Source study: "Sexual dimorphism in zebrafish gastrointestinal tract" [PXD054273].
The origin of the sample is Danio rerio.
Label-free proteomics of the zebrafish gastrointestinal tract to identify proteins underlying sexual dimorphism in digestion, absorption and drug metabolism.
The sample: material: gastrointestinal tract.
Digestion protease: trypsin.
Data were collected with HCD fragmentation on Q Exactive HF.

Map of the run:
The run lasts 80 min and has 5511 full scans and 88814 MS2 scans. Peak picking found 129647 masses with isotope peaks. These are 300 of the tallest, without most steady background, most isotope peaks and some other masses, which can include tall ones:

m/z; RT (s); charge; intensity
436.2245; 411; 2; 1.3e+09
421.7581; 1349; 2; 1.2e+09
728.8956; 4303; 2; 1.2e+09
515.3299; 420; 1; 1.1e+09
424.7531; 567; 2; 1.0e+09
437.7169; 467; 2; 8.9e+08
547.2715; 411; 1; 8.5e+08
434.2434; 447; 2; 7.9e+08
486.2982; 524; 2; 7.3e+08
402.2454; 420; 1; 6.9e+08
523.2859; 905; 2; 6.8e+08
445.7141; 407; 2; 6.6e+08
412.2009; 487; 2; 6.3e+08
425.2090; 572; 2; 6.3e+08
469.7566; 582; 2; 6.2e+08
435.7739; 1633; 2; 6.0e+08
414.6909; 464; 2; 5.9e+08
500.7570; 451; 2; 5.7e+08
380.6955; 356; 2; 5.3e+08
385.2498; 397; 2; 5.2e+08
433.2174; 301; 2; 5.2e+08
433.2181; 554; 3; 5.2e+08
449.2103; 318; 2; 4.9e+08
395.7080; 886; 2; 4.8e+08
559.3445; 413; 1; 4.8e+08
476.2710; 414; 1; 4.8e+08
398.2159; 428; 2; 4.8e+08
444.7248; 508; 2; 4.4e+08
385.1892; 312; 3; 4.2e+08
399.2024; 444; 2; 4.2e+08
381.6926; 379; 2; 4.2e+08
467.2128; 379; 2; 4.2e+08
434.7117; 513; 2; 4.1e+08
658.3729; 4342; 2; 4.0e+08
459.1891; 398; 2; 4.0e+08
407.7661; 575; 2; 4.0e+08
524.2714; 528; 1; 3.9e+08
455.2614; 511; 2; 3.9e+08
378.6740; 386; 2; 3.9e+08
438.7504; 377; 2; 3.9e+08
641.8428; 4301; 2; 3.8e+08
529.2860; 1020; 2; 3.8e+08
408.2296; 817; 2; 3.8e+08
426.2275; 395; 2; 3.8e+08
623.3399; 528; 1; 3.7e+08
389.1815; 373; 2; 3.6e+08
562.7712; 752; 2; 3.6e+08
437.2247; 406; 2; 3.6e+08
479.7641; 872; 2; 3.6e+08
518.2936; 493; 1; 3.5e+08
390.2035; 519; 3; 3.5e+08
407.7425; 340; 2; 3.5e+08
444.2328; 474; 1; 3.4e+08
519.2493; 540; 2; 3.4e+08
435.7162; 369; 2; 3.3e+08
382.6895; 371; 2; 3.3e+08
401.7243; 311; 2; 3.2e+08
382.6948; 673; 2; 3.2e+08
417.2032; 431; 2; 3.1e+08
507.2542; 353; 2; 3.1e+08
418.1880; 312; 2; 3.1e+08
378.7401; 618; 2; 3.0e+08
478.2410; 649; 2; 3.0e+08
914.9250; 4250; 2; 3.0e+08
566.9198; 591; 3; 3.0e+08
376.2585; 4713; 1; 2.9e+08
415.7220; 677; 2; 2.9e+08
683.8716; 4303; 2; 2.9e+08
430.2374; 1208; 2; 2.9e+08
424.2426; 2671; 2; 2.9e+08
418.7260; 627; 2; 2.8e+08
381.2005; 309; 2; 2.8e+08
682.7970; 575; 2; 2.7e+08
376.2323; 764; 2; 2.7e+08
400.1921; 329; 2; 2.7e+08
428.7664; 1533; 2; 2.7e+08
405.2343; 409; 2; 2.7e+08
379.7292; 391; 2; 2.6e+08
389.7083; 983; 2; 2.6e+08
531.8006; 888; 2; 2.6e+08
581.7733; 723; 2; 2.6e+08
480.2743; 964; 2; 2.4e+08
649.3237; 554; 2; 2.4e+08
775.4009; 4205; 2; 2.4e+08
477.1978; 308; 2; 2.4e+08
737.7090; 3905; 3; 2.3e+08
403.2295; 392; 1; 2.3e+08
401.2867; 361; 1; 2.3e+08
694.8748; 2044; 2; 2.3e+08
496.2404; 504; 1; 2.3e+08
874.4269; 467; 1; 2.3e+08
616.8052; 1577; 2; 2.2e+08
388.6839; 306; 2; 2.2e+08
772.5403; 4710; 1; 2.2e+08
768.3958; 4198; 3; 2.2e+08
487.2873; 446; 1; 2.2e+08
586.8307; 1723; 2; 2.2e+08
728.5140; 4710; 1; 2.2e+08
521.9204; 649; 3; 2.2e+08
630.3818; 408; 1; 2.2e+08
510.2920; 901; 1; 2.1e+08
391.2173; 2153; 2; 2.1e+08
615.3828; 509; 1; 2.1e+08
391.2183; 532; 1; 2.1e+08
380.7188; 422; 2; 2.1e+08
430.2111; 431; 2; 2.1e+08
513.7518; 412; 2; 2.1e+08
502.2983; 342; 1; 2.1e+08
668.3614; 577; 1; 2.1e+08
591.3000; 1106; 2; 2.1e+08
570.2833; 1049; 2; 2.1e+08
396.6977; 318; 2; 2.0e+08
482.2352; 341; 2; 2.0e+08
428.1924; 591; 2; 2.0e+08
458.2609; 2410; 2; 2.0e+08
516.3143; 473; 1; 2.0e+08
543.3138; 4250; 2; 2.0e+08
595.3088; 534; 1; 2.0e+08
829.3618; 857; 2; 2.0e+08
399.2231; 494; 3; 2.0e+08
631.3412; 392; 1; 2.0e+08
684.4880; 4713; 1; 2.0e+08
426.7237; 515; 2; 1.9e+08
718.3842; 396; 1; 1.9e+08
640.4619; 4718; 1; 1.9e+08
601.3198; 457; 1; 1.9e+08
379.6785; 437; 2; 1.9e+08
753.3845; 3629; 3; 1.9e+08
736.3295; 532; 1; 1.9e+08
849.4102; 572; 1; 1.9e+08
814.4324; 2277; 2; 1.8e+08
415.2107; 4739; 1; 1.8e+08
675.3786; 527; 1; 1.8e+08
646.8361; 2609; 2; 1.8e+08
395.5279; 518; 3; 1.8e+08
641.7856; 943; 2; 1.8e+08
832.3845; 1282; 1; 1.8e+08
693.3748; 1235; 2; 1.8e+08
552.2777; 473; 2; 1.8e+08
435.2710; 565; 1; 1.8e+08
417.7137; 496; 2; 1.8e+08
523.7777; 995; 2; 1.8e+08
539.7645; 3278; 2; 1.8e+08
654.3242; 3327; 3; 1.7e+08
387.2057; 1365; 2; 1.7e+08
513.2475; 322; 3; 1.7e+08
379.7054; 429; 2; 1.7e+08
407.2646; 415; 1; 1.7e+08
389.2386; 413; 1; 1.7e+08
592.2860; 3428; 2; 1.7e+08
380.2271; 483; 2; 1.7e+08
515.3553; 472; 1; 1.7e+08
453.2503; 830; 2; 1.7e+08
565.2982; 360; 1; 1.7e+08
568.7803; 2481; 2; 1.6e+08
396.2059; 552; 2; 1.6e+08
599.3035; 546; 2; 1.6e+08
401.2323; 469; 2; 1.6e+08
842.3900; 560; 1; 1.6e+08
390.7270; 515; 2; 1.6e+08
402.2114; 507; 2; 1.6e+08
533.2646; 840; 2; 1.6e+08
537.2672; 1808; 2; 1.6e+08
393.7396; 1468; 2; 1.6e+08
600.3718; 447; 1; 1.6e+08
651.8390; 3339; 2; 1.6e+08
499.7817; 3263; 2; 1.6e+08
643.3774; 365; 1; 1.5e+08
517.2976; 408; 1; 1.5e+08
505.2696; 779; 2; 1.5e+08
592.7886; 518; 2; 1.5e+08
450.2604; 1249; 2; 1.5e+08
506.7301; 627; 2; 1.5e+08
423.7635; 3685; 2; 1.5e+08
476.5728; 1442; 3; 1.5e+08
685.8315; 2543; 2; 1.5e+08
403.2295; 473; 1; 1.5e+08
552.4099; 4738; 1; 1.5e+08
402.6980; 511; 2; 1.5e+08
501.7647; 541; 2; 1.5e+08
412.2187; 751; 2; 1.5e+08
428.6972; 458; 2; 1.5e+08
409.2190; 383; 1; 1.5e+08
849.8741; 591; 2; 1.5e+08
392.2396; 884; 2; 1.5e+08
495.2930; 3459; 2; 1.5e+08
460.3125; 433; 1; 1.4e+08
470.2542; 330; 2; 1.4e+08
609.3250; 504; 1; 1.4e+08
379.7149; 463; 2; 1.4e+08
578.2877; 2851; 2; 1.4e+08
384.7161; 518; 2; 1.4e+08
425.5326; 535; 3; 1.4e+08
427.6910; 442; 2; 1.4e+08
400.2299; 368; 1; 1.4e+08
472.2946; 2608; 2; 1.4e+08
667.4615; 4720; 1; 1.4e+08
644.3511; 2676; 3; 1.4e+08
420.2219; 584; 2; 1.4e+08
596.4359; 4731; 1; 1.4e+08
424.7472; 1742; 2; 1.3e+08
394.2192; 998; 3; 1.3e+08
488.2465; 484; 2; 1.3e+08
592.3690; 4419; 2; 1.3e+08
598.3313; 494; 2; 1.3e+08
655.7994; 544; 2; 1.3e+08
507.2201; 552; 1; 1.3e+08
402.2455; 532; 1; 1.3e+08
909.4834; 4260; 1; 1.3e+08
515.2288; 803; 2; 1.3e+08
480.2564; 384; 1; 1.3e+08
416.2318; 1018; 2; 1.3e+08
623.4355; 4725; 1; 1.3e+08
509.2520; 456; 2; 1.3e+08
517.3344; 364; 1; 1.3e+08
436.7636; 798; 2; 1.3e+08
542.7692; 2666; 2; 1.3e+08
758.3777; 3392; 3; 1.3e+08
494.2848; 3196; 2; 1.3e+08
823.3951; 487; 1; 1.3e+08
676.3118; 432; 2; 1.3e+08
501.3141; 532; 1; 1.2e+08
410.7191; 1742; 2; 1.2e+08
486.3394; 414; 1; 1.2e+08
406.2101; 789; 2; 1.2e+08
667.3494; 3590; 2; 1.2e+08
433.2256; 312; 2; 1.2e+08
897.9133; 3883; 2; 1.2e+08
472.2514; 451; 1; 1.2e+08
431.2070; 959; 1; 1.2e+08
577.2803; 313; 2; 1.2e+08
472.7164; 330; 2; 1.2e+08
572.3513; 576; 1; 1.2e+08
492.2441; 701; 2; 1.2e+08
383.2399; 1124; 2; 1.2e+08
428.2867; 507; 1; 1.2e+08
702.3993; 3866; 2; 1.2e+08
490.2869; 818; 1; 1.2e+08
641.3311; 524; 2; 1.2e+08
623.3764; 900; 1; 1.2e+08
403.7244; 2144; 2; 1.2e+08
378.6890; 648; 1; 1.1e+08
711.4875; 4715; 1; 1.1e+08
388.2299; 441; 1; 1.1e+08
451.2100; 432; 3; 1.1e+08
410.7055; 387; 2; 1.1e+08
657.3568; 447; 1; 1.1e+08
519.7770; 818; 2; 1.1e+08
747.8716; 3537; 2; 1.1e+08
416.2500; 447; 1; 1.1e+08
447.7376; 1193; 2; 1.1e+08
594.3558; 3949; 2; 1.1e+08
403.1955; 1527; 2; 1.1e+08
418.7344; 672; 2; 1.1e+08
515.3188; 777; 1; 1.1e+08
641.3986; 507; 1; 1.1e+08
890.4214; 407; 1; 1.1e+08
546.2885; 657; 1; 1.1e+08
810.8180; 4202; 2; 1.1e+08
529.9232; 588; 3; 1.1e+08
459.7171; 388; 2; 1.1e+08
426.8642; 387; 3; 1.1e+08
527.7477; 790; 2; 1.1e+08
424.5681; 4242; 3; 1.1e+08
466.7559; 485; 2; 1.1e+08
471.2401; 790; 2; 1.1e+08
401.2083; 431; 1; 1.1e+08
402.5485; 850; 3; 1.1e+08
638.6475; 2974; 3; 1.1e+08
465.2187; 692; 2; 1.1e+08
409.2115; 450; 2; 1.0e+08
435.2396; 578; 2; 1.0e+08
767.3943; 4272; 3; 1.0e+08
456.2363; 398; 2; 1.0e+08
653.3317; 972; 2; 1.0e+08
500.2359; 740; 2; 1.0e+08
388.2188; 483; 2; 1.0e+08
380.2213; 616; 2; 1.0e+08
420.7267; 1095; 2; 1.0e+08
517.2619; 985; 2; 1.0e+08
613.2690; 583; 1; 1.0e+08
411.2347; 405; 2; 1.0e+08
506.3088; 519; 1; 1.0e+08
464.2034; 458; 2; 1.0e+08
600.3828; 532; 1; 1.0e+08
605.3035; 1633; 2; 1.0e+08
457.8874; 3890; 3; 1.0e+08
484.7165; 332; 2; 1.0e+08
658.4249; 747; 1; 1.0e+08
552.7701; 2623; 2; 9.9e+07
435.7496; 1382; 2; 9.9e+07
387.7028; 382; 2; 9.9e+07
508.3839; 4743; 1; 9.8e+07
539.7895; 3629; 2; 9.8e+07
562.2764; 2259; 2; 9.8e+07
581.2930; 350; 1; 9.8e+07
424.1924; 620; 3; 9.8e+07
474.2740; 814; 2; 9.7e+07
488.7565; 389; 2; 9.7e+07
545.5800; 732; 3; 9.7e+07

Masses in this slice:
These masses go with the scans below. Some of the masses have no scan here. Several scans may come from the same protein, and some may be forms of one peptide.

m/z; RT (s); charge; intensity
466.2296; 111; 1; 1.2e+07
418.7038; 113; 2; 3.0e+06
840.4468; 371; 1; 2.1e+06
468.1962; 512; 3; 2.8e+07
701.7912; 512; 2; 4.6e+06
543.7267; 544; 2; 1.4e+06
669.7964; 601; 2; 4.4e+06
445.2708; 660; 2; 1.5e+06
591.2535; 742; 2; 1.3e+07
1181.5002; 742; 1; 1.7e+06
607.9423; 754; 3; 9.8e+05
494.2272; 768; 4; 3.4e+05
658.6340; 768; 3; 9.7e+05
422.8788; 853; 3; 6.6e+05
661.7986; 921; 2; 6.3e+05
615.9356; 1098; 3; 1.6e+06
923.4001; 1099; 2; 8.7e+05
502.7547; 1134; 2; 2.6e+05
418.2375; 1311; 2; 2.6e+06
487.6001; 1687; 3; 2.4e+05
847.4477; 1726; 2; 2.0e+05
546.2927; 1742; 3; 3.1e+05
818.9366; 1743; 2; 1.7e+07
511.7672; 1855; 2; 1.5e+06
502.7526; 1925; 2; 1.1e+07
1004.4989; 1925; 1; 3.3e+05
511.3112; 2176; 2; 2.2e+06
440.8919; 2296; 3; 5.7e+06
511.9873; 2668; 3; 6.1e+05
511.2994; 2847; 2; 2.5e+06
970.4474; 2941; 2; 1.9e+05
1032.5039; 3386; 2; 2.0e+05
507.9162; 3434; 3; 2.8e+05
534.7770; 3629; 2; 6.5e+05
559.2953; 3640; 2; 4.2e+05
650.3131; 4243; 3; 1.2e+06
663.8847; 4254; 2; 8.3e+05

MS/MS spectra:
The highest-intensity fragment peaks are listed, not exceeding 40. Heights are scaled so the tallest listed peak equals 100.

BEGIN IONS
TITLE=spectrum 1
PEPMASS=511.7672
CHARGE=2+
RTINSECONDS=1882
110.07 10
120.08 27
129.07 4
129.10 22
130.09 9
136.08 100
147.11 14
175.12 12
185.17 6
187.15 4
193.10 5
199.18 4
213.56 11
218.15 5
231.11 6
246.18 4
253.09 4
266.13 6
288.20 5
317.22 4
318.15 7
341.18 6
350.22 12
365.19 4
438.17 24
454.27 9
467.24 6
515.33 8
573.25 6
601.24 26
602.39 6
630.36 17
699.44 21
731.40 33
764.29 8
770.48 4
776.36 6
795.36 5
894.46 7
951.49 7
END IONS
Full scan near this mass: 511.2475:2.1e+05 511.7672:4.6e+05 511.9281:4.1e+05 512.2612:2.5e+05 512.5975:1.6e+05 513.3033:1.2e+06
Top candidate: AGYTDNLIR
Confidence: 0.99
Protein: Small ribosomal subunit protein RACK1 (gnb2l1, O42248)
Explained peaks:
  129.07 b2
  136.08 Y immonium
  175.12 y1
  288.20 y2
  467.24 y8-H2O++
  515.33 y4
  630.36 y5
  731.40 y6
  894.46 y7
  951.49 y8

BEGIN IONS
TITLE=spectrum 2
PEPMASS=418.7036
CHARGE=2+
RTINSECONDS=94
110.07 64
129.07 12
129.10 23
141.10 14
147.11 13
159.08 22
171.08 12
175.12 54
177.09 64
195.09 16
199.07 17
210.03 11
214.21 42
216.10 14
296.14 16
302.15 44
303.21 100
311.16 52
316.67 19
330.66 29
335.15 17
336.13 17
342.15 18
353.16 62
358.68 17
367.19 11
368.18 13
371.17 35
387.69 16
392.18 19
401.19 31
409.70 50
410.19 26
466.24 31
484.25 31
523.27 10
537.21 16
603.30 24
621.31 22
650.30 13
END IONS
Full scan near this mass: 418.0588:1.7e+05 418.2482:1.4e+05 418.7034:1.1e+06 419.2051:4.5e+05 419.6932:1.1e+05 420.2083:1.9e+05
Top candidate: TNHIGHTG
Confidence: 0.99
Protein: Small ribosomal subunit protein RACK1 (gnb2l1, O42248)
Explained peaks:
  110.07 H immonium
  159.08 y2-H2O
  177.09 y2
  195.09 int(GH)
  199.07 b2-NH3
  216.10 b2
  296.14 y3-H2O
  302.15 y6-H2O++
  311.16 y6++
  330.66 b6++
  335.15 b3-H2O
  336.13 b3-NH3
  353.16 b3
  368.18 y7++
  371.17 y4
  409.70 precursor-H2O++
  410.19 precursor-NH3++
  466.24 b4
  484.25 y5
  523.27 b5
  603.30 y6-H2O
  621.31 y6

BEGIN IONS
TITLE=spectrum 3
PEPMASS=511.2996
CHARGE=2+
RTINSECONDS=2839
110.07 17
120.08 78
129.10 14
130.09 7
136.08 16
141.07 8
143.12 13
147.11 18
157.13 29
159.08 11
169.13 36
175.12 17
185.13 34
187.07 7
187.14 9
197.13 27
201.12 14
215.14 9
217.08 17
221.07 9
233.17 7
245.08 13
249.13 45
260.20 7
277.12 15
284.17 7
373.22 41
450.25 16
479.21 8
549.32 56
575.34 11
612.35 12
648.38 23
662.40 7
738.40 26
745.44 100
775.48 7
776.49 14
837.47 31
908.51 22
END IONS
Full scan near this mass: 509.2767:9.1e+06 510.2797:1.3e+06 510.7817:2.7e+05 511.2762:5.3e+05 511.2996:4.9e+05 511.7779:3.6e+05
Top candidate: IAVYTDVLK
Confidence: 0.99
Protein: Large ribosomal subunit protein uL13 (rpl13a, Q1LYB7)
Explained peaks:
  129.10 y1-H2O
  130.09 y1-NH3
  136.08 Y immonium
  147.11 y1
  157.13 a2
  185.13 b2
  260.20 y2
  479.21 int(VYTD)
  575.34 y5
  738.40 y6
  837.47 y7
  908.51 y8

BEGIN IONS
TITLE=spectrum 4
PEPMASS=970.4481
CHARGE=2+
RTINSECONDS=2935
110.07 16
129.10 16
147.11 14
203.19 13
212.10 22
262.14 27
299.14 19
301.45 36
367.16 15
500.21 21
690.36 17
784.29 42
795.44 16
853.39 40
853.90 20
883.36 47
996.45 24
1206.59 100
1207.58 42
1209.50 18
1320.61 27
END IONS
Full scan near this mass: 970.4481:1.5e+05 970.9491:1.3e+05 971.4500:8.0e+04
Top candidate: FSPNSSNPIIVSC[Carbamidomethyl]GW[Dioxidation]DK
Confidence: 0.85
Alternative assignments: none of these (prob. 0.15)
Protein: Small ribosomal subunit protein RACK1 (gnb2l1, O42248)
Explained peaks:
  129.10 y1-H2O
  147.11 y1
  212.10 int(PN)
  262.14 y2
  299.14 int(SPN)
  500.21 int(PNSSN)
  784.29 y6
  853.39 y15++
  883.36 y7
  996.45 y8
  1206.59 y10
  1320.61 y11

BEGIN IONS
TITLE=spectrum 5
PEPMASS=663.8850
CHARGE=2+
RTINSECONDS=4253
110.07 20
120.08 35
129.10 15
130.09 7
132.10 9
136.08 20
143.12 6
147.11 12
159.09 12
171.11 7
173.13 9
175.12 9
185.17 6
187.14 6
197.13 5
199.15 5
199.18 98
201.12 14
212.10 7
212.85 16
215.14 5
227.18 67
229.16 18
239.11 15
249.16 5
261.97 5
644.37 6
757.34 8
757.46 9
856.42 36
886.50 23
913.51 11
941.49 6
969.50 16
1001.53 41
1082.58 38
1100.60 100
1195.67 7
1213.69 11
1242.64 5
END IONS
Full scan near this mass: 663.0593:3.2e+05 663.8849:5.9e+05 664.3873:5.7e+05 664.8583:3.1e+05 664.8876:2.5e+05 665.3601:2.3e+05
Top candidate: IIVDELRQDII
Confidence: 0.99
Protein: Small ribosomal subunit protein RACK1 (gnb2l1, O42248)
Explained peaks:
  132.10 y1
  199.18 a2
  227.18 b2
  644.37 y5
  757.46 y6
  886.50 y7
  1001.53 y8
  1082.58 b9
  1100.60 y9
  1195.67 b10
  1213.69 y10

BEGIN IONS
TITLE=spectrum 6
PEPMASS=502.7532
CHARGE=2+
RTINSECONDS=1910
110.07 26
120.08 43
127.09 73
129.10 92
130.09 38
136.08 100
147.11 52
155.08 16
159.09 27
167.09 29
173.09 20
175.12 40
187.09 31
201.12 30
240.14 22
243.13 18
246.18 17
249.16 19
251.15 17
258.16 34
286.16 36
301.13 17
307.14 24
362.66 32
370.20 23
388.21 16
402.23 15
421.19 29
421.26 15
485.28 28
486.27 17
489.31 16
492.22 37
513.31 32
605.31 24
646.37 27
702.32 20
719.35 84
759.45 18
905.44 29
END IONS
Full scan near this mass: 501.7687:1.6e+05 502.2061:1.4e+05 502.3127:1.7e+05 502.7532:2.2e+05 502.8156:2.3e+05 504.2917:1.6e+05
Top candidate: VWNLANC[Carbamidomethyl]K
Confidence: 0.99
Protein: Small ribosomal subunit protein RACK1 (gnb2l1, O42248)
Explained peaks:
  129.10 y1-H2O
  130.09 y1-NH3
  147.11 y1
  159.09 W immonium
  258.16 a2
  286.16 b2
  307.14 y2
  421.19 y3
  492.22 y4
  605.31 y5
  702.32 y6-NH3
  719.35 y6
  905.44 y7

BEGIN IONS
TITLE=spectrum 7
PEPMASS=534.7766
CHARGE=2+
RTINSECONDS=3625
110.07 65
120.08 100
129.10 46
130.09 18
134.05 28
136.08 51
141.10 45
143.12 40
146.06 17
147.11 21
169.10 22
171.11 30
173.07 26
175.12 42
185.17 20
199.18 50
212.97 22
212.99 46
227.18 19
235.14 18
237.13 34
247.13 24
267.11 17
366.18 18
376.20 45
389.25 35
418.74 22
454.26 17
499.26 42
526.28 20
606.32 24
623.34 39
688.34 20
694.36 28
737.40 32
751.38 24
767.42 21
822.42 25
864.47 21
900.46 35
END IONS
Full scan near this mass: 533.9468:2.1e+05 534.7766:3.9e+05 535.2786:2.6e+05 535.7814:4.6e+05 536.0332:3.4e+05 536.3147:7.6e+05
Top candidate: APGFAHLAGLD
Confidence: 0.70
Alternative assignments: none of these (prob. 0.30)
Protein: NADH dehydrogenase [ubiquinone] iron-sulfur protein 2, mitochondrial (ndufs2, F1Q4N4), if the peptide is right
Explained peaks:
  110.07 H immonium
  120.08 F immonium
  134.05 y1
  141.10 a2
  169.10 b2
  247.13 y2
  499.26 y10++
  900.46 y9

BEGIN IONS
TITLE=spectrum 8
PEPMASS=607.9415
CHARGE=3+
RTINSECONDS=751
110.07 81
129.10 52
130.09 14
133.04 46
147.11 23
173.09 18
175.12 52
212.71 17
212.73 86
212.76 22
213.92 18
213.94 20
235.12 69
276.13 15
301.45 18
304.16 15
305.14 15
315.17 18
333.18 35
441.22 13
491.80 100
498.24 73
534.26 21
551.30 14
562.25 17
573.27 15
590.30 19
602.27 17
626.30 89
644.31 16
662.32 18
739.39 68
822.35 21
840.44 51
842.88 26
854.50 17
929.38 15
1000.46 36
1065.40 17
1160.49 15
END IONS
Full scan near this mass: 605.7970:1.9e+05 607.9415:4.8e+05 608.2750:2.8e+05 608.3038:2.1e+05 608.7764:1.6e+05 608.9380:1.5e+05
Top candidate: HPGIEQC[Carbamidomethyl]C[Carbamidomethyl]TLQGHER
Confidence: 0.99
Protein: Vitamin D-binding protein (gc, A0A0R4ITN2)
Explained peaks:
  110.07 H immonium
  133.04 C(cam) immonium
  175.12 y1
  235.12 b2
  304.16 y2
  305.14 y5-NH3++
  441.22 y3
  498.24 y4
  534.26 b5
  562.25 y14+++
  602.27 precursor-NH3+++
  626.30 y5
  644.31 b6-H2O
  662.32 b6
  739.39 y6
  822.35 b7
  840.44 y7
  842.88 y14++
  1000.46 y8
  1160.49 y9

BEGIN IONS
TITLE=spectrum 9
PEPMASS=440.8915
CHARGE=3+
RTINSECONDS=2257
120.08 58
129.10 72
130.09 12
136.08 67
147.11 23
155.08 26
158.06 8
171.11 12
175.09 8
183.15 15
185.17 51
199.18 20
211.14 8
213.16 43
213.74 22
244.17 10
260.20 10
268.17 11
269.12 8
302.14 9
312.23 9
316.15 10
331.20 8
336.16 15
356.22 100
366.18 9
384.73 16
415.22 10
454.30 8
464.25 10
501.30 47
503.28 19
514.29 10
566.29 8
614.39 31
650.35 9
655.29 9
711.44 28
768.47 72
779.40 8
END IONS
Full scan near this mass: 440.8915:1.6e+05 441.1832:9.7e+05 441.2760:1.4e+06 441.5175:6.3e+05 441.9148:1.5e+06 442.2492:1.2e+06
Top candidate: none found

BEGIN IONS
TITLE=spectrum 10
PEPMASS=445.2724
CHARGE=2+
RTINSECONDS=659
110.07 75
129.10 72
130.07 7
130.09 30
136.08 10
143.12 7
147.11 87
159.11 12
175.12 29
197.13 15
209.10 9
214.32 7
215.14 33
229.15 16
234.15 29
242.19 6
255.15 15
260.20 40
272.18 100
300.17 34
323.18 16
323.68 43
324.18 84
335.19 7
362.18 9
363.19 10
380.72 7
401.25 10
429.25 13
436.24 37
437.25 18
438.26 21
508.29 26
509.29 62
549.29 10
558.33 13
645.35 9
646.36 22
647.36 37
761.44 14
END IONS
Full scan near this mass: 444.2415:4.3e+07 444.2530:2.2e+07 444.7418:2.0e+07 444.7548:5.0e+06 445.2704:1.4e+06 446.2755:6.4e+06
Top candidate: KLVSIDSK
Confidence: 0.99
Protein: Filamin-A isoform X1 (flna, A0A8M3AYA1)
Explained peaks:
  129.10 y1-H2O
  130.09 y1-NH3
  147.11 y1
  234.15 y2
  242.19 b2
  549.29 y5
  761.44 y7

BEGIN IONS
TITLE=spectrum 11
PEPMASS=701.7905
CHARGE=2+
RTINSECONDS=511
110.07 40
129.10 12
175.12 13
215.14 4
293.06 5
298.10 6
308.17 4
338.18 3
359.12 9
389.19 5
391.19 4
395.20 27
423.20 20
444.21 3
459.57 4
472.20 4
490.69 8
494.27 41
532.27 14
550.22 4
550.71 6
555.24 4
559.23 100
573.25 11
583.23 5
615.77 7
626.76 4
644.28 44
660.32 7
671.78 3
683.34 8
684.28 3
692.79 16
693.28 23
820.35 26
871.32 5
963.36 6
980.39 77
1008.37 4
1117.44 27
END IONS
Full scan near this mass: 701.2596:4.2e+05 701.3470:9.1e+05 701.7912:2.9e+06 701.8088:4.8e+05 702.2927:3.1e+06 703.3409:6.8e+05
Top candidate: DGIHC[Carbamidomethyl]C[Carbamidomethyl]QHGYR
Confidence: 0.99
Protein: Granulin 1 (grna.1, A8E5C4)
Explained peaks:
  110.07 H immonium
  175.12 y1
  298.10 int(HC[Carbamidomethyl])
  308.17 int(GIH)
  338.18 y2
  395.20 y3
  423.20 b4
  490.69 y7++
  532.27 y4
  550.71 y8-NH3++
  555.24 a5
  559.23 y8++
  583.23 b5
  615.77 y9++
  644.28 y10++
  660.32 y5
  692.79 precursor-H2O++
  693.28 precursor-NH3++
  820.35 y6
  871.32 b7
  963.36 y7-NH3
  980.39 y7
  1008.37 b8
  1117.44 y8

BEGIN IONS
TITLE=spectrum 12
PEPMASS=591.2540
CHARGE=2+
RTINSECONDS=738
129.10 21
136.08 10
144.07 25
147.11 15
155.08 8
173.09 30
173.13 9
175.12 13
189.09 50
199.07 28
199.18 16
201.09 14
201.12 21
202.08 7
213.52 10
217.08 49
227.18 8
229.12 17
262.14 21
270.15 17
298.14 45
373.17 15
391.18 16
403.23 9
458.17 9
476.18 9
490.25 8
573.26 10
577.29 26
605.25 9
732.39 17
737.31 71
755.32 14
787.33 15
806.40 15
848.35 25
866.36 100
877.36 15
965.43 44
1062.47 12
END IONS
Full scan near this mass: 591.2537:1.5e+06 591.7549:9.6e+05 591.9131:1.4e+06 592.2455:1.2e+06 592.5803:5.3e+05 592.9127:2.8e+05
Top candidate: DTVEC[Carbamidomethyl]SVEDK
Confidence: 0.99
Protein: Filamin-A isoform X1 (flna, A0A8M3AYA1)
Explained peaks:
  129.10 y1-H2O
  147.11 y1
  173.13 int(TV-CO)
  189.09 a2
  199.07 b2-H2O
  201.12 int(TV)
  217.08 b2
  229.12 int(VE)
  262.14 y2
  298.14 b3-H2O
  373.17 y3-H2O
  391.18 y3
  476.18 int(VEC[Carbamidomethyl]S)
  490.25 y4
  577.29 y5
  737.31 y6
  848.35 y7-H2O
  866.36 y7
  965.43 y8

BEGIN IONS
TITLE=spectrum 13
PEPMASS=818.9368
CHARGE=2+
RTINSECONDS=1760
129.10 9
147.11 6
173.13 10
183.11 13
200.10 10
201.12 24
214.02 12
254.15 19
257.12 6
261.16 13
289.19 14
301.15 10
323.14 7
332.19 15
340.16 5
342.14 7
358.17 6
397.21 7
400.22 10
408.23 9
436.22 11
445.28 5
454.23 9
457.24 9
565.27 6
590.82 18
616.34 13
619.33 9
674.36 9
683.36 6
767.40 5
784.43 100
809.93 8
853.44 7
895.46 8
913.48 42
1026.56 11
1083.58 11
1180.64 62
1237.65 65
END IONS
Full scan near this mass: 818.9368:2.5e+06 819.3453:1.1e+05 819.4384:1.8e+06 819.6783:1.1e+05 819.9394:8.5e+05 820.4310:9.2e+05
Top candidate: VTAQGPGLEPAGNIANK
Confidence: 0.99
Protein: Filamin-A isoform X1 (flna, A0A8M3AYA1)
Explained peaks:
  129.10 y1-H2O
  147.11 y1
  173.13 a2
  183.11 b2-H2O
  200.10 int(AQ)
  201.12 b2
  254.15 b3-H2O
  257.12 int(AQG)
  261.16 y2
  301.15 int(TAQ)
  332.19 y3
  340.16 int(QGPG)
  358.17 int(TAQG)
  397.21 int(PGLE)
  400.22 b4
  445.28 y4
  457.24 b5
  590.82 y12++
  616.34 y6
  619.33 y13++
  683.36 y14++
  767.40 y8-NH3
  784.43 y8
  809.93 precursor-H2O++
  853.44 b9
  895.46 y9-H2O
  913.48 y9
  1026.56 y10
  1083.58 y11
  1180.64 y12
  1237.65 y13

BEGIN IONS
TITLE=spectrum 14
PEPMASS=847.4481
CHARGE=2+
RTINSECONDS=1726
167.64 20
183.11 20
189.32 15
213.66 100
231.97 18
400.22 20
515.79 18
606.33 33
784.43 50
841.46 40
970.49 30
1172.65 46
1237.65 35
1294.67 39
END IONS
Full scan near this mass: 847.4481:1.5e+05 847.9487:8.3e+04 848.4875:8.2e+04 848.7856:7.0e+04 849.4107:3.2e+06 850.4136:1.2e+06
Top candidate: VTAQGPGLE[Carbamidomethyl]PAGNIANK
Confidence: 0.35
Alternative assignments: none of these (prob. 0.65)
Protein: Filamin-A isoform X1 (flna, A0A8M3AYA1), if the peptide is right
Explained peaks:
  183.11 b2-H2O
  400.22 b4
  784.43 y8
  970.49 y9
  1237.65 y12
  1294.67 y13

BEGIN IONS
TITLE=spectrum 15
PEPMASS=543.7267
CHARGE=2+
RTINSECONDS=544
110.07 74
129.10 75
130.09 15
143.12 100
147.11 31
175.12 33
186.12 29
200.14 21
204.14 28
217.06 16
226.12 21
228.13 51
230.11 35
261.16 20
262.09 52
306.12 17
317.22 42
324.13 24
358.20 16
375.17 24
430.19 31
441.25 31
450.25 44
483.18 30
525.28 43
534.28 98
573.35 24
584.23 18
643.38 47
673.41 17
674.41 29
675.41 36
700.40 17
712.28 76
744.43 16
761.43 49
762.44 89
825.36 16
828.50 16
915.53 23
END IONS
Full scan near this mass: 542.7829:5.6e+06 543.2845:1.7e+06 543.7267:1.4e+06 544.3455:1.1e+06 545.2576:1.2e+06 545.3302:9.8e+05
Top candidate: M[Oxidation]NIGAGC[Carbamidomethyl]HPN
Confidence: 0.65
Alternative assignments: none of these (prob. 0.35)
Protein: Filamin-A isoform X1 (flna, A0A8M3AYA1), if the peptide is right
Explained peaks:
  110.07 H immonium
  230.11 y2
  262.09 b2
  375.17 b3
  584.23 y5
  712.28 y7
  825.36 y8

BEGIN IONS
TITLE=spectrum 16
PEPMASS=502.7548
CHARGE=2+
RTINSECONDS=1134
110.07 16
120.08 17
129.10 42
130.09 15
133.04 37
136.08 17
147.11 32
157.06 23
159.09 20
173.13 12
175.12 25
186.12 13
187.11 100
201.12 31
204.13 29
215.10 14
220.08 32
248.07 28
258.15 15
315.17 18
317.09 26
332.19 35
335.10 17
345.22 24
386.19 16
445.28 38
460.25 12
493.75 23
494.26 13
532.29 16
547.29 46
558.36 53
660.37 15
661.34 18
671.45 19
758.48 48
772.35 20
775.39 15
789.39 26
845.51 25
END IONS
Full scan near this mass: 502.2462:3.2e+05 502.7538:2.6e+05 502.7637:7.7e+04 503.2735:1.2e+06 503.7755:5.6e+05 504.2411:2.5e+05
Top candidate: QTDLSDGLR
Confidence: 0.99
Protein: Filamin-A isoform X1 (flna, A0A8M3AYA1)
Explained peaks:
  175.12 y1
  345.22 y3
  460.25 y4
  493.75 precursor-H2O++
  547.29 y5
  660.37 y6
  775.39 y7

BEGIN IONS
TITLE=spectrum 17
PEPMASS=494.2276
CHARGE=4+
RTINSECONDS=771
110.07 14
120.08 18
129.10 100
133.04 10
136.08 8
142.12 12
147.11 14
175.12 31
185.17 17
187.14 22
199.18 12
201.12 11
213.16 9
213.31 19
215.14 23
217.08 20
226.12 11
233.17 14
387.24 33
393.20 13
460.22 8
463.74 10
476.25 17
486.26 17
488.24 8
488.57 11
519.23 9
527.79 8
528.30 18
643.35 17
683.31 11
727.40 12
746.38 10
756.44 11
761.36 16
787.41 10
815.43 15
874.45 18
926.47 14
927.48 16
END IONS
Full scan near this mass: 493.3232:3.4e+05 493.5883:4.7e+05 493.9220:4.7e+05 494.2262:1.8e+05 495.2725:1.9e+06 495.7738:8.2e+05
Top candidate: KDTVEC[Carbamidomethyl]SVEDKGNSSYR
Confidence: 0.60
Alternative assignments: none of these (prob. 0.40)
Protein: Filamin-A isoform X1 (flna, A0A8M3AYA1), if the peptide is right
Explained peaks:
  133.04 C(cam) immonium
  136.08 Y immonium
  175.12 y1
  226.12 b2-H2O
  460.22 b8++
  519.23 y9-H2O++
  683.31 y6

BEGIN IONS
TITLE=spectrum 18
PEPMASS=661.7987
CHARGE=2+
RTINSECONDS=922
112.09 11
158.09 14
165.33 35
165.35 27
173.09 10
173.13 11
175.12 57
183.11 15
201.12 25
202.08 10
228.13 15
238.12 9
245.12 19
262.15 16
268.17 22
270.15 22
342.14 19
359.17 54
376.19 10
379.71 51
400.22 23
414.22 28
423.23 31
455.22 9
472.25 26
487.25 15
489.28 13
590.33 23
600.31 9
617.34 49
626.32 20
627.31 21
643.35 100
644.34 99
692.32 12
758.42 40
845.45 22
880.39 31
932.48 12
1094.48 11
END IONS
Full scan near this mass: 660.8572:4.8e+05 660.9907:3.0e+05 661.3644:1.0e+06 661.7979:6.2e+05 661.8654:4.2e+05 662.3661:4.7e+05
Top candidate: EVDVGMAQGDSSK
Confidence: 0.60
Alternative assignments: none of these (prob. 0.40)
Protein: Filamin-A isoform X1 (flna, A0A8M3AYA1), if the peptide is right
Explained peaks:
  201.12 a2
  692.32 y7
  880.39 y9
  1094.48 y11

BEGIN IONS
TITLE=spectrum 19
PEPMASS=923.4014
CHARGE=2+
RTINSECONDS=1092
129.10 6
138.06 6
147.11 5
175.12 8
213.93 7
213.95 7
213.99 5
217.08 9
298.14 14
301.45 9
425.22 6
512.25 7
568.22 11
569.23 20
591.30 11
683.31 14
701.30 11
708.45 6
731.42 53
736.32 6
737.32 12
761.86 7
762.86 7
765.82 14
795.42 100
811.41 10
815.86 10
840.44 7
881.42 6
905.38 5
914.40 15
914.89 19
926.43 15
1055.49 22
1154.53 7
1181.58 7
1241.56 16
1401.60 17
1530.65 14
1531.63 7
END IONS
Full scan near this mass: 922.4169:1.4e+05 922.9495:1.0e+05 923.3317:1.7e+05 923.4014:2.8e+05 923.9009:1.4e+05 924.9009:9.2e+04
Relative to scan 12, this peptide measures about 664.29 Da heavier. The peaks in common include scan 12's b2. Shifted by that mass: that scan's y1 to 811.41 (y7 here), y2 to 926.43 (y8 here), y3 to 1055.49 (y9 here), y4 to 1154.53 (y10 here), y5 to 1241.56 (y11 here).
Top candidate: DTVEC[Carbamidomethyl]SVEDKGNSSYR
Confidence: 0.99
Protein: Filamin-A isoform X1 (flna, A0A8M3AYA1)
Explained peaks:
  175.12 y1
  217.08 b2
  298.14 b3-H2O
  425.22 y3
  512.25 y4
  683.31 y6
  701.30 y12++
  765.82 y13++
  811.41 y7
  914.40 precursor-H2O++
  914.89 precursor-NH3++
  926.43 y8
  1055.49 y9
  1154.53 y10
  1241.56 y11
  1401.60 y12
  1530.65 y13

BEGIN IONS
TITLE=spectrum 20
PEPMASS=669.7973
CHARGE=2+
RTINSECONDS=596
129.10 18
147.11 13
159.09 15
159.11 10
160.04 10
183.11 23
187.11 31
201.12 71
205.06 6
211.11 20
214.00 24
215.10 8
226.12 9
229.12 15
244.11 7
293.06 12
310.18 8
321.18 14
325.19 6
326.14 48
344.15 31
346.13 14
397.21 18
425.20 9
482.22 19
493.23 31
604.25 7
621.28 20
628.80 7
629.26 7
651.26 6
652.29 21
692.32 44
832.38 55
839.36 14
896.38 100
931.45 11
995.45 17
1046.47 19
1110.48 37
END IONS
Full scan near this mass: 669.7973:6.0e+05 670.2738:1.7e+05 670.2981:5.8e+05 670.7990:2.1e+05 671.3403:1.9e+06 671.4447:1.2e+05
Top candidate: EVDVGM[Oxidation]AQGDSSK
Confidence: 0.99
Protein: Filamin-A isoform X1 (flna, A0A8M3AYA1)
Explained peaks:
  129.10 y1-H2O
  147.11 y1
  187.11 int(VD-CO)
  201.12 a2
  205.06 int(GM[Oxidation])
  211.11 b2-H2O
  215.10 int(VD)
  229.12 b2
  321.18 y3
  326.14 b3-H2O
  344.15 b3
  425.20 b4-H2O
  482.22 b5-H2O
  493.23 y5
  604.25 y6-NH3
  621.28 y6
  629.26 b6-H2O
  692.32 y7
  832.38 y9-CH4SO
  839.36 y8
  896.38 y9
  931.45 y10-CH4SO
  995.45 y10
  1046.47 y11-CH4SO
  1110.48 y11

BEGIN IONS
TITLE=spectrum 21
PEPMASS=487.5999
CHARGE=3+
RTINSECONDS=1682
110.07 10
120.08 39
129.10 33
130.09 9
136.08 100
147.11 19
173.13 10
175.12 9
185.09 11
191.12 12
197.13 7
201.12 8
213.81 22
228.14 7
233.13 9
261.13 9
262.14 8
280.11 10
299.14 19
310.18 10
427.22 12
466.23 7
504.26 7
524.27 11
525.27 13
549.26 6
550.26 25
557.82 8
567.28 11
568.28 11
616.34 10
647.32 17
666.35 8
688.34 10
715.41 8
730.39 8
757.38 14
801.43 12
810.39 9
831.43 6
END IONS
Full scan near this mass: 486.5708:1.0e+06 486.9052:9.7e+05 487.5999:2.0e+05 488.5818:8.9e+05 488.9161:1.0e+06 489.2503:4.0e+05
Top candidate: FAQLTVAGTRPDGK
Confidence: 0.80
Alternative assignments: none of these (prob. 0.20)
Protein: Replication factor C subunit 4 isoform X1 (rfc4, A0AC58GPY3), if the peptide is right
Explained peaks:
  120.08 F immonium
  129.10 y1-H2O
  130.09 y1-NH3
  147.11 y1
  191.12 a2
  557.82 y11++
  730.39 y7
  801.43 y8

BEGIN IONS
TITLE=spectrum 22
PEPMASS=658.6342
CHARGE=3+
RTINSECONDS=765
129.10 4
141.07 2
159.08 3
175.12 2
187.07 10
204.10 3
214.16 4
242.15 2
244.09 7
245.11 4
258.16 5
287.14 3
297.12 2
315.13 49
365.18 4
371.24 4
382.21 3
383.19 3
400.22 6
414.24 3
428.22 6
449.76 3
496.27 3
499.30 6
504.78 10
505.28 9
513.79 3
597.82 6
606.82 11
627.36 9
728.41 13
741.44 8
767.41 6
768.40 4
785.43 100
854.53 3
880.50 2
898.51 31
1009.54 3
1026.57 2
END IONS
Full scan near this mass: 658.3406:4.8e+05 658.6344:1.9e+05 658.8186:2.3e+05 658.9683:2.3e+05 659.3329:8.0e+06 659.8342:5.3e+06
Top candidate: KDTVEC[Carbamidomethyl]SVEDKGNSSYR
Confidence: 0.60
Alternative assignments: none of these (prob. 0.40)
Protein: Filamin-A isoform X1 (flna, A0A8M3AYA1), if the peptide is right
Explained peaks:
  175.12 y1

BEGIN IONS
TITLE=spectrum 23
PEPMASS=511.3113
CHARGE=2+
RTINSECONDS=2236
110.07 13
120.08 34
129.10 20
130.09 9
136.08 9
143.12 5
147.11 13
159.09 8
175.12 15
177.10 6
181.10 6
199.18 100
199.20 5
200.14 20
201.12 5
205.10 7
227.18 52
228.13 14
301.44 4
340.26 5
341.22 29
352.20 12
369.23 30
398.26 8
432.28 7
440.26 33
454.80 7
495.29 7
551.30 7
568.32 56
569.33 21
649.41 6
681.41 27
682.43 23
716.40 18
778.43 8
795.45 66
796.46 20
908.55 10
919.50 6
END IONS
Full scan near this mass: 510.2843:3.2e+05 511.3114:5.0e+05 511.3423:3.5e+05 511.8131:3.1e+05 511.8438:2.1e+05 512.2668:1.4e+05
Top candidate: LLNIQAPPR
Confidence: 0.99
Protein: NADH dehydrogenase [ubiquinone] iron-sulfur protein 2, mitochondrial (ndufs2, F1Q4N4)
Explained peaks:
  175.12 y1
  199.18 a2
  200.14 int(LN-CO)
  227.18 b2
  228.13 int(LN)
  341.22 b3
  352.20 y3-NH3
  369.23 y3
  440.26 y4
  568.32 y5
  681.41 y6
  778.43 y7-NH3
  795.45 y7

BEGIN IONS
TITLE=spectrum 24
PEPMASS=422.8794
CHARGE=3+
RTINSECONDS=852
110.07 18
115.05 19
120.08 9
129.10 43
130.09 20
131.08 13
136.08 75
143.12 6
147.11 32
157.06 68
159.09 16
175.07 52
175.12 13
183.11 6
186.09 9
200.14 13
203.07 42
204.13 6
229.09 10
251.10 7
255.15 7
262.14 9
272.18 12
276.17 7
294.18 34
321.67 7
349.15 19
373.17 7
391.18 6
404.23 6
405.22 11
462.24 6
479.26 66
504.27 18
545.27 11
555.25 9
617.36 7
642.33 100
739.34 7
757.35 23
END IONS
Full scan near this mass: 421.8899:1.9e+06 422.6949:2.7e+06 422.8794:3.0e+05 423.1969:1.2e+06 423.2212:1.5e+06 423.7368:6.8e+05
Top candidate: ERPGDEHWIK
Confidence: 0.60
Alternative assignments: none of these (prob. 0.40)
Protein: peptidylprolyl isomerase (aip, Q90ZC5), if the peptide is right
Explained peaks:
  110.07 H immonium
  129.10 y1-H2O
  130.09 y1-NH3
  147.11 y1
  159.09 W immonium
  555.25 b5

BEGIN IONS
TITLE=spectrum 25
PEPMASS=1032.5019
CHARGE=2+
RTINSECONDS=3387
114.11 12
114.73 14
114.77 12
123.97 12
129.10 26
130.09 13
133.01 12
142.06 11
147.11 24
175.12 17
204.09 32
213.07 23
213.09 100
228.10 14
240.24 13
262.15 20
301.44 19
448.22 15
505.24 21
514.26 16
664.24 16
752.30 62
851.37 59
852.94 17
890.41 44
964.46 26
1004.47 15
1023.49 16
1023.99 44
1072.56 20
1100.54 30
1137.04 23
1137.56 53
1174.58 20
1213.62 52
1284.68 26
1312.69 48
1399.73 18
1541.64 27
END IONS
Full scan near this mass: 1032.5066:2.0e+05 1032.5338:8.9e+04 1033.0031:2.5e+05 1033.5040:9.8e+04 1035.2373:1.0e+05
Top candidate: RFSPNSSNPIIVSC[Carbamidomethyl]GWDK
Confidence: 0.90
Protein: Small ribosomal subunit protein RACK1 (gnb2l1, O42248)
Explained peaks:
  129.10 y1-H2O
  130.09 y1-NH3
  147.11 y1
  448.22 y3
  505.24 y4
  752.30 y6
  851.37 y7
  890.41 b8
  964.46 y8
  1023.49 precursor-H2O++
  1023.99 precursor-NH3++
  1072.56 a10
  1100.54 b10
  1174.58 y10
  1213.62 b11
  1312.69 b12
  1399.73 b13

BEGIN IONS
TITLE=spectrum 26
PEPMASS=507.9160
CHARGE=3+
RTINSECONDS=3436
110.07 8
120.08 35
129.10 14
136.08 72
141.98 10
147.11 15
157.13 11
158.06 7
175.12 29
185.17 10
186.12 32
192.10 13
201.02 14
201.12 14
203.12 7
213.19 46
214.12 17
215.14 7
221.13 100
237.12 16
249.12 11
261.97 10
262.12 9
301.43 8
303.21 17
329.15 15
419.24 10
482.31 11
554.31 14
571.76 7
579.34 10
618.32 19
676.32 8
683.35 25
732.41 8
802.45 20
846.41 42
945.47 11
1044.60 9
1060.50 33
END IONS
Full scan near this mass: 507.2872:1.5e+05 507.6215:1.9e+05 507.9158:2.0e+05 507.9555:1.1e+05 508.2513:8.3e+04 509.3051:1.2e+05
Top candidate: TFNVDVYEEIHR
Confidence: 0.99
Protein: COP9 signalosome complex subunit 1 isoform X1 (gps1, A0AC58IZP2)
Explained peaks:
  110.07 H immonium
  120.08 F immonium
  136.08 Y immonium
  175.12 y1
  186.12 int(NV-CO)
  214.12 int(NV)
  221.13 a2
  249.12 b2
  262.12 int(FN)
  329.15 int(NVD)
  554.31 y4
  676.32 b6
  683.35 y5
  846.41 y6
  945.47 y7
  1060.50 y8

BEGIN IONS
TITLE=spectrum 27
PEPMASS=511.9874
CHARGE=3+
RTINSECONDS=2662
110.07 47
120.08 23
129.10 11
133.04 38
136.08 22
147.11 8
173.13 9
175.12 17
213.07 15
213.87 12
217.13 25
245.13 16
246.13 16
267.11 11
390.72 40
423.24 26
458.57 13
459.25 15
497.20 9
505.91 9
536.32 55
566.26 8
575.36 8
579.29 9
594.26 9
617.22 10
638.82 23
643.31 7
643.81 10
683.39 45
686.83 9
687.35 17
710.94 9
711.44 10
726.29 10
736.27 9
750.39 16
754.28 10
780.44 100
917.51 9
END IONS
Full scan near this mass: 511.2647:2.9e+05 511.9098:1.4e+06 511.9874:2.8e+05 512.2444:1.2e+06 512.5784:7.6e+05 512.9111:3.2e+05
Top candidate: LSAIVAKQVLLGH[Carbamidomethyl]K
Confidence: 0.20
Alternative assignments: LSAIVAK[Carbamidomethyl]QVLLGHK (prob. 0.15); none of these (prob. 0.65)
The site of the modification is ambiguous.
Protein: Large ribosomal subunit protein uL13 (rpl13a, Q1LYB7), if the peptide is right
Explained peaks under the best match:
  110.07 H immonium
  129.10 y1-H2O
  147.11 y1
  173.13 a2
  575.36 y10++
  710.94 y13++
  711.44 y13++ isotope

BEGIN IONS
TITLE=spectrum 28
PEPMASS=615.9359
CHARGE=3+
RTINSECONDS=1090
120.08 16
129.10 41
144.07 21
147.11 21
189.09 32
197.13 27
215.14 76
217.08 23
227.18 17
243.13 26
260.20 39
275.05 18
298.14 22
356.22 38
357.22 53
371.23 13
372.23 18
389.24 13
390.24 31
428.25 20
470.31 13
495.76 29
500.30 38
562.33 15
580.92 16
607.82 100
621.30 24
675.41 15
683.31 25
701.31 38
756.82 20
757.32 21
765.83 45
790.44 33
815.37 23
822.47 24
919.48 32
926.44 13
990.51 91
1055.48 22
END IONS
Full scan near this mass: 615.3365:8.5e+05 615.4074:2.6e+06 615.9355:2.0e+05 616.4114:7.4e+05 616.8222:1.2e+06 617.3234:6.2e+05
The same neutral mass as scan 19, at another charge and at about the same time. Recurring here: that scan's b2, y6, y8, y9, y12++ and y13++.
Top candidate: DTVEC[Carbamidomethyl]SVEDKGNSSYR
Confidence: 0.90
Protein: Filamin-A isoform X1 (flna, A0A8M3AYA1)
Explained peaks:
  189.09 a2
  217.08 b2
  298.14 b3-H2O
  621.30 y11++
  683.31 y6
  701.31 y12++
  756.82 y13-H2O++
  757.32 y13-NH3++
  765.83 y13++
  815.37 y14++
  926.44 y8
  1055.48 y9

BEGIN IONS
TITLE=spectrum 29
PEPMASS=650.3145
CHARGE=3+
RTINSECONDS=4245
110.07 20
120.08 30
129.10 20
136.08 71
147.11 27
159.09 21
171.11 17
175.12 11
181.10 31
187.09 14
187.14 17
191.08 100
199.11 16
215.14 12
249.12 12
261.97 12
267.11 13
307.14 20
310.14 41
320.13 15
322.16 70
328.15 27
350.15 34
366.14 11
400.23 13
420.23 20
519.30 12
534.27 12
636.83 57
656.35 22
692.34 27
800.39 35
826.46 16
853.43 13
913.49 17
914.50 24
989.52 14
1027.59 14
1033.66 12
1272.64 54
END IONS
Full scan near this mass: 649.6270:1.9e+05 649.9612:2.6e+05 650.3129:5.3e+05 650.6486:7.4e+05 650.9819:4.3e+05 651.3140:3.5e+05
Top candidate: YWPTEPGEYAVHVLC[Carbamidomethyl]K
Confidence: 0.99
Protein: Filamin-A isoform X1 (flna, A0A8M3AYA1)
Explained peaks:
  110.07 H immonium
  129.10 y1-H2O
  136.08 Y immonium
  147.11 y1
  159.09 W immonium
  171.11 int(AV)
  181.10 int(PT-H2O)
  199.11 int(PT)
  307.14 y2
  310.14 int(PTE-H2O)
  322.16 a2
  328.15 int(PTE)
  350.15 b2
  420.23 y3
  519.30 y4
  636.83 y11++
  656.35 y5
  692.34 y12-H2O++
  800.39 y14++
  826.46 y7
  989.52 y8
  1272.64 y11

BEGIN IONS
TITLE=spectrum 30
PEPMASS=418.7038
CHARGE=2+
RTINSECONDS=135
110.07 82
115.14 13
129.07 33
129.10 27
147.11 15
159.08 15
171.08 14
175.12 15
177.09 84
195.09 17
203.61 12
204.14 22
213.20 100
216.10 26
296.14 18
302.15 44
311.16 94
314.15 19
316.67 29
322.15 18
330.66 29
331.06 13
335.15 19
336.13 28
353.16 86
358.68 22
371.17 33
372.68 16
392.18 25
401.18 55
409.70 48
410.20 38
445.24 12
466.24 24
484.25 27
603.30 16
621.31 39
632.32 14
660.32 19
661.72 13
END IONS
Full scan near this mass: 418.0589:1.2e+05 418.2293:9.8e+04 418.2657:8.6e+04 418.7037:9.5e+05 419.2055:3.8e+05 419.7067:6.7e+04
The same precursor as scan 2. Shared peaks include that scan's b3, b4, b6++, y2, y4, y5, y6 and y6++.
Top candidate: TNHIGHTG
Confidence: 0.98
Protein: Small ribosomal subunit protein RACK1 (gnb2l1, O42248)
Explained peaks:
  110.07 H immonium
  159.08 y2-H2O
  177.09 y2
  195.09 int(GH)
  216.10 b2
  296.14 y3-H2O
  302.15 y6-H2O++
  311.16 y6++
  314.15 y3
  322.15 b6-NH3++
  330.66 b6++
  335.15 b3-H2O
  336.13 b3-NH3
  353.16 b3
  371.17 y4
  372.68 b7-NH3++
  409.70 precursor-H2O++
  410.20 precursor-NH3++
  466.24 b4
  484.25 y5
  603.30 y6-H2O
  621.31 y6
  660.32 b6

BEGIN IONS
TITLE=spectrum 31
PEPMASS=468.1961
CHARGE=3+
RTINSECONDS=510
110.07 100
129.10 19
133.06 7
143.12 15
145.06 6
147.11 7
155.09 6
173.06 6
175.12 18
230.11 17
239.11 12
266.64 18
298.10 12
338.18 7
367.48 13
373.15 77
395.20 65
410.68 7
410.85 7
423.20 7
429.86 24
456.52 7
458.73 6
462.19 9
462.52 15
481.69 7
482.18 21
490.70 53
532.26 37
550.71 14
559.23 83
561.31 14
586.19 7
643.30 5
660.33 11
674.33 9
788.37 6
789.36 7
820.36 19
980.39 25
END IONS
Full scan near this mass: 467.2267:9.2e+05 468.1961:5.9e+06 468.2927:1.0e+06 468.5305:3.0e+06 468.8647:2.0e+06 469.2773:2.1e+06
Same neutral mass as scan 11, at another charge and at about the same time. Shared peaks include that scan's y2, y3, y4, y5, y6, y7, y7++ and y8++.
Top candidate: DGIHC[Carbamidomethyl]C[Carbamidomethyl]QHGYR
Confidence: 0.99
Protein: Granulin 1 (grna.1, A8E5C4)
Explained peaks:
  110.07 H immonium
  145.06 a2
  173.06 b2
  175.12 y1
  266.64 y4++
  298.10 int(HC[Carbamidomethyl])
  338.18 y2
  373.15 y8+++
  395.20 y3
  410.68 y6++
  410.85 y9+++
  423.20 b4
  429.86 y10+++
  462.19 precursor-H2O+++
  462.52 precursor-NH3+++
  482.18 y7-NH3++
  490.70 y7++
  532.26 y4
  550.71 y8-NH3++
  559.23 y8++
  586.19 int(HC[Carbamidomethyl]C[Carbamidomethyl]Q)
  643.30 y5-NH3
  660.33 y5
  820.36 y6
  980.39 y7

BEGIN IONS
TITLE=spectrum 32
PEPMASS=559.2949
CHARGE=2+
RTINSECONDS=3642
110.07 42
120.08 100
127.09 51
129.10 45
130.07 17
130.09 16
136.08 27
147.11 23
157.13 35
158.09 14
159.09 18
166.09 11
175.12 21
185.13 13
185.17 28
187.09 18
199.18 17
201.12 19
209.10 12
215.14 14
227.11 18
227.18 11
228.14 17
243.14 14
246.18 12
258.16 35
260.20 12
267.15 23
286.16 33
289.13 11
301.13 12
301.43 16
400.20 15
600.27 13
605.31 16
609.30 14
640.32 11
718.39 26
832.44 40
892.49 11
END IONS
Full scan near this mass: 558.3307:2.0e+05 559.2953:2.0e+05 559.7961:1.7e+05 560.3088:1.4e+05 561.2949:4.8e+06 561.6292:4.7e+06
Compared with scan 6, the neutral mass is about 113.08 Da heavier. The peaks in common include that scan's b2. Moved by the same mass: that scan's y1 to 260.20 (y2 here), y4 to 605.31 (y5 here), y6 to 832.44 (y7 here).
Top candidate: VWNLANC[Carbamidomethyl]KL
Confidence: 0.95
Protein: Small ribosomal subunit protein RACK1 (gnb2l1, O42248)
Explained peaks:
  159.09 W immonium
  258.16 a2
  260.20 y2
  286.16 b2
  400.20 b3
  605.31 y5
  832.44 y7

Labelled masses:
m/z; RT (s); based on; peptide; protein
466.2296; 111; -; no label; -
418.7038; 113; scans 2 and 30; TNHIGHTG; gnb2l1
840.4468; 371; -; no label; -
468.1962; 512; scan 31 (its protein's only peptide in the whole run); DGIHC[Carbamidomethyl]C[Carbamidomethyl]QHGYR; grna.1 (rests on one peptide)
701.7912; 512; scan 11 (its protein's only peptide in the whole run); DGIHC[Carbamidomethyl]C[Carbamidomethyl]QHGYR; grna.1 (rests on one peptide)
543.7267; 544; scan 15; M[Oxidation]NIGAGC[Carbamidomethyl]HPN (uncertain); flna, if the peptide is right
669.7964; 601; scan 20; EVDVGM[Oxidation]AQGDSSK; flna
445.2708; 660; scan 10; KLVSIDSK; flna
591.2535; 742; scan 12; DTVEC[Carbamidomethyl]SVEDK; flna
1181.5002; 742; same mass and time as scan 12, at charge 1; DTVEC[Carbamidomethyl]SVEDK; flna
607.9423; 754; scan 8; HPGIEQC[Carbamidomethyl]C[Carbamidomethyl]TLQGHER; Vitamin D-binding protein (A0A0R4ITN2)
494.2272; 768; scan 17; KDTVEC[Carbamidomethyl]SVEDKGNSSYR (uncertain); flna, if the peptide is right
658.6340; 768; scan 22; KDTVEC[Carbamidomethyl]SVEDKGNSSYR (uncertain); flna, if the peptide is right
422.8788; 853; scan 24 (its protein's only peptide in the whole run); ERPGDEHWIK (uncertain); aip, if the peptide is right (rests on one peptide)
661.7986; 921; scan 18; EVDVGMAQGDSSK (uncertain); flna, if the peptide is right
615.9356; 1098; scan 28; DTVEC[Carbamidomethyl]SVEDKGNSSYR; flna
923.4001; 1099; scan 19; DTVEC[Carbamidomethyl]SVEDKGNSSYR; flna
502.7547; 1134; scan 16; QTDLSDGLR; flna
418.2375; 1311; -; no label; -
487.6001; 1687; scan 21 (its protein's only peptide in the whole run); FAQLTVAGTRPDGK (uncertain); rfc4, if the peptide is right (rests on one peptide)
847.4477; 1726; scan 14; VTAQGPGLE[Carbamidomethyl]PAGNIANK (only a guess); flna, if the peptide is right
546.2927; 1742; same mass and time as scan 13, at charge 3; VTAQGPGLEPAGNIANK; flna
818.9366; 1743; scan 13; VTAQGPGLEPAGNIANK; flna
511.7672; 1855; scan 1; AGYTDNLIR; gnb2l1
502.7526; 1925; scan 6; VWNLANC[Carbamidomethyl]K; gnb2l1
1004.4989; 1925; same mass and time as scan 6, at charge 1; VWNLANC[Carbamidomethyl]K; gnb2l1
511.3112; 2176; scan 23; LLNIQAPPR; ndufs2
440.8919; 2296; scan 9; no label; -
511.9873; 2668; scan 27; LSAIVAKQVLLGH[Carbamidomethyl]K (only a guess); rpl13a, if the peptide is right
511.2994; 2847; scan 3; IAVYTDVLK; rpl13a
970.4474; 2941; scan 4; FSPNSSNPIIVSC[Carbamidomethyl]GW[Dioxidation]DK; gnb2l1
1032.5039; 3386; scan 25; RFSPNSSNPIIVSC[Carbamidomethyl]GWDK; gnb2l1
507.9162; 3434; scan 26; TFNVDVYEEIHR; gps1
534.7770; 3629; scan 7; APGFAHLAGLD (uncertain); ndufs2, if the peptide is right
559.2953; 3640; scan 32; VWNLANC[Carbamidomethyl]KL; gnb2l1
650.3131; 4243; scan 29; YWPTEPGEYAVHVLC[Carbamidomethyl]K; flna
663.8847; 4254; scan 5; IIVDELRQDII; gnb2l1

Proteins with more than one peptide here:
- Scans 1, 2, 4, 5, 6, 25, 30 and 32: 7 peptides of Small ribosomal subunit protein RACK1 (gnb2l1, O42248). These scans cover residues 155-172, 176-184, 186-193, 265-275 and 300-308 of its 317 residues.
- Scans 10, 12, 13, 16, 19, 20, 28 and 29: 7 peptides of Filamin-A isoform X1 (flna, A0A8M3AYA1). These scans cover residues 69-77, 121-128, 373-402, 430-445 and 638-653 of its 2552 residues. Scans 14, 15, 17, 18 and 22 may belong here too.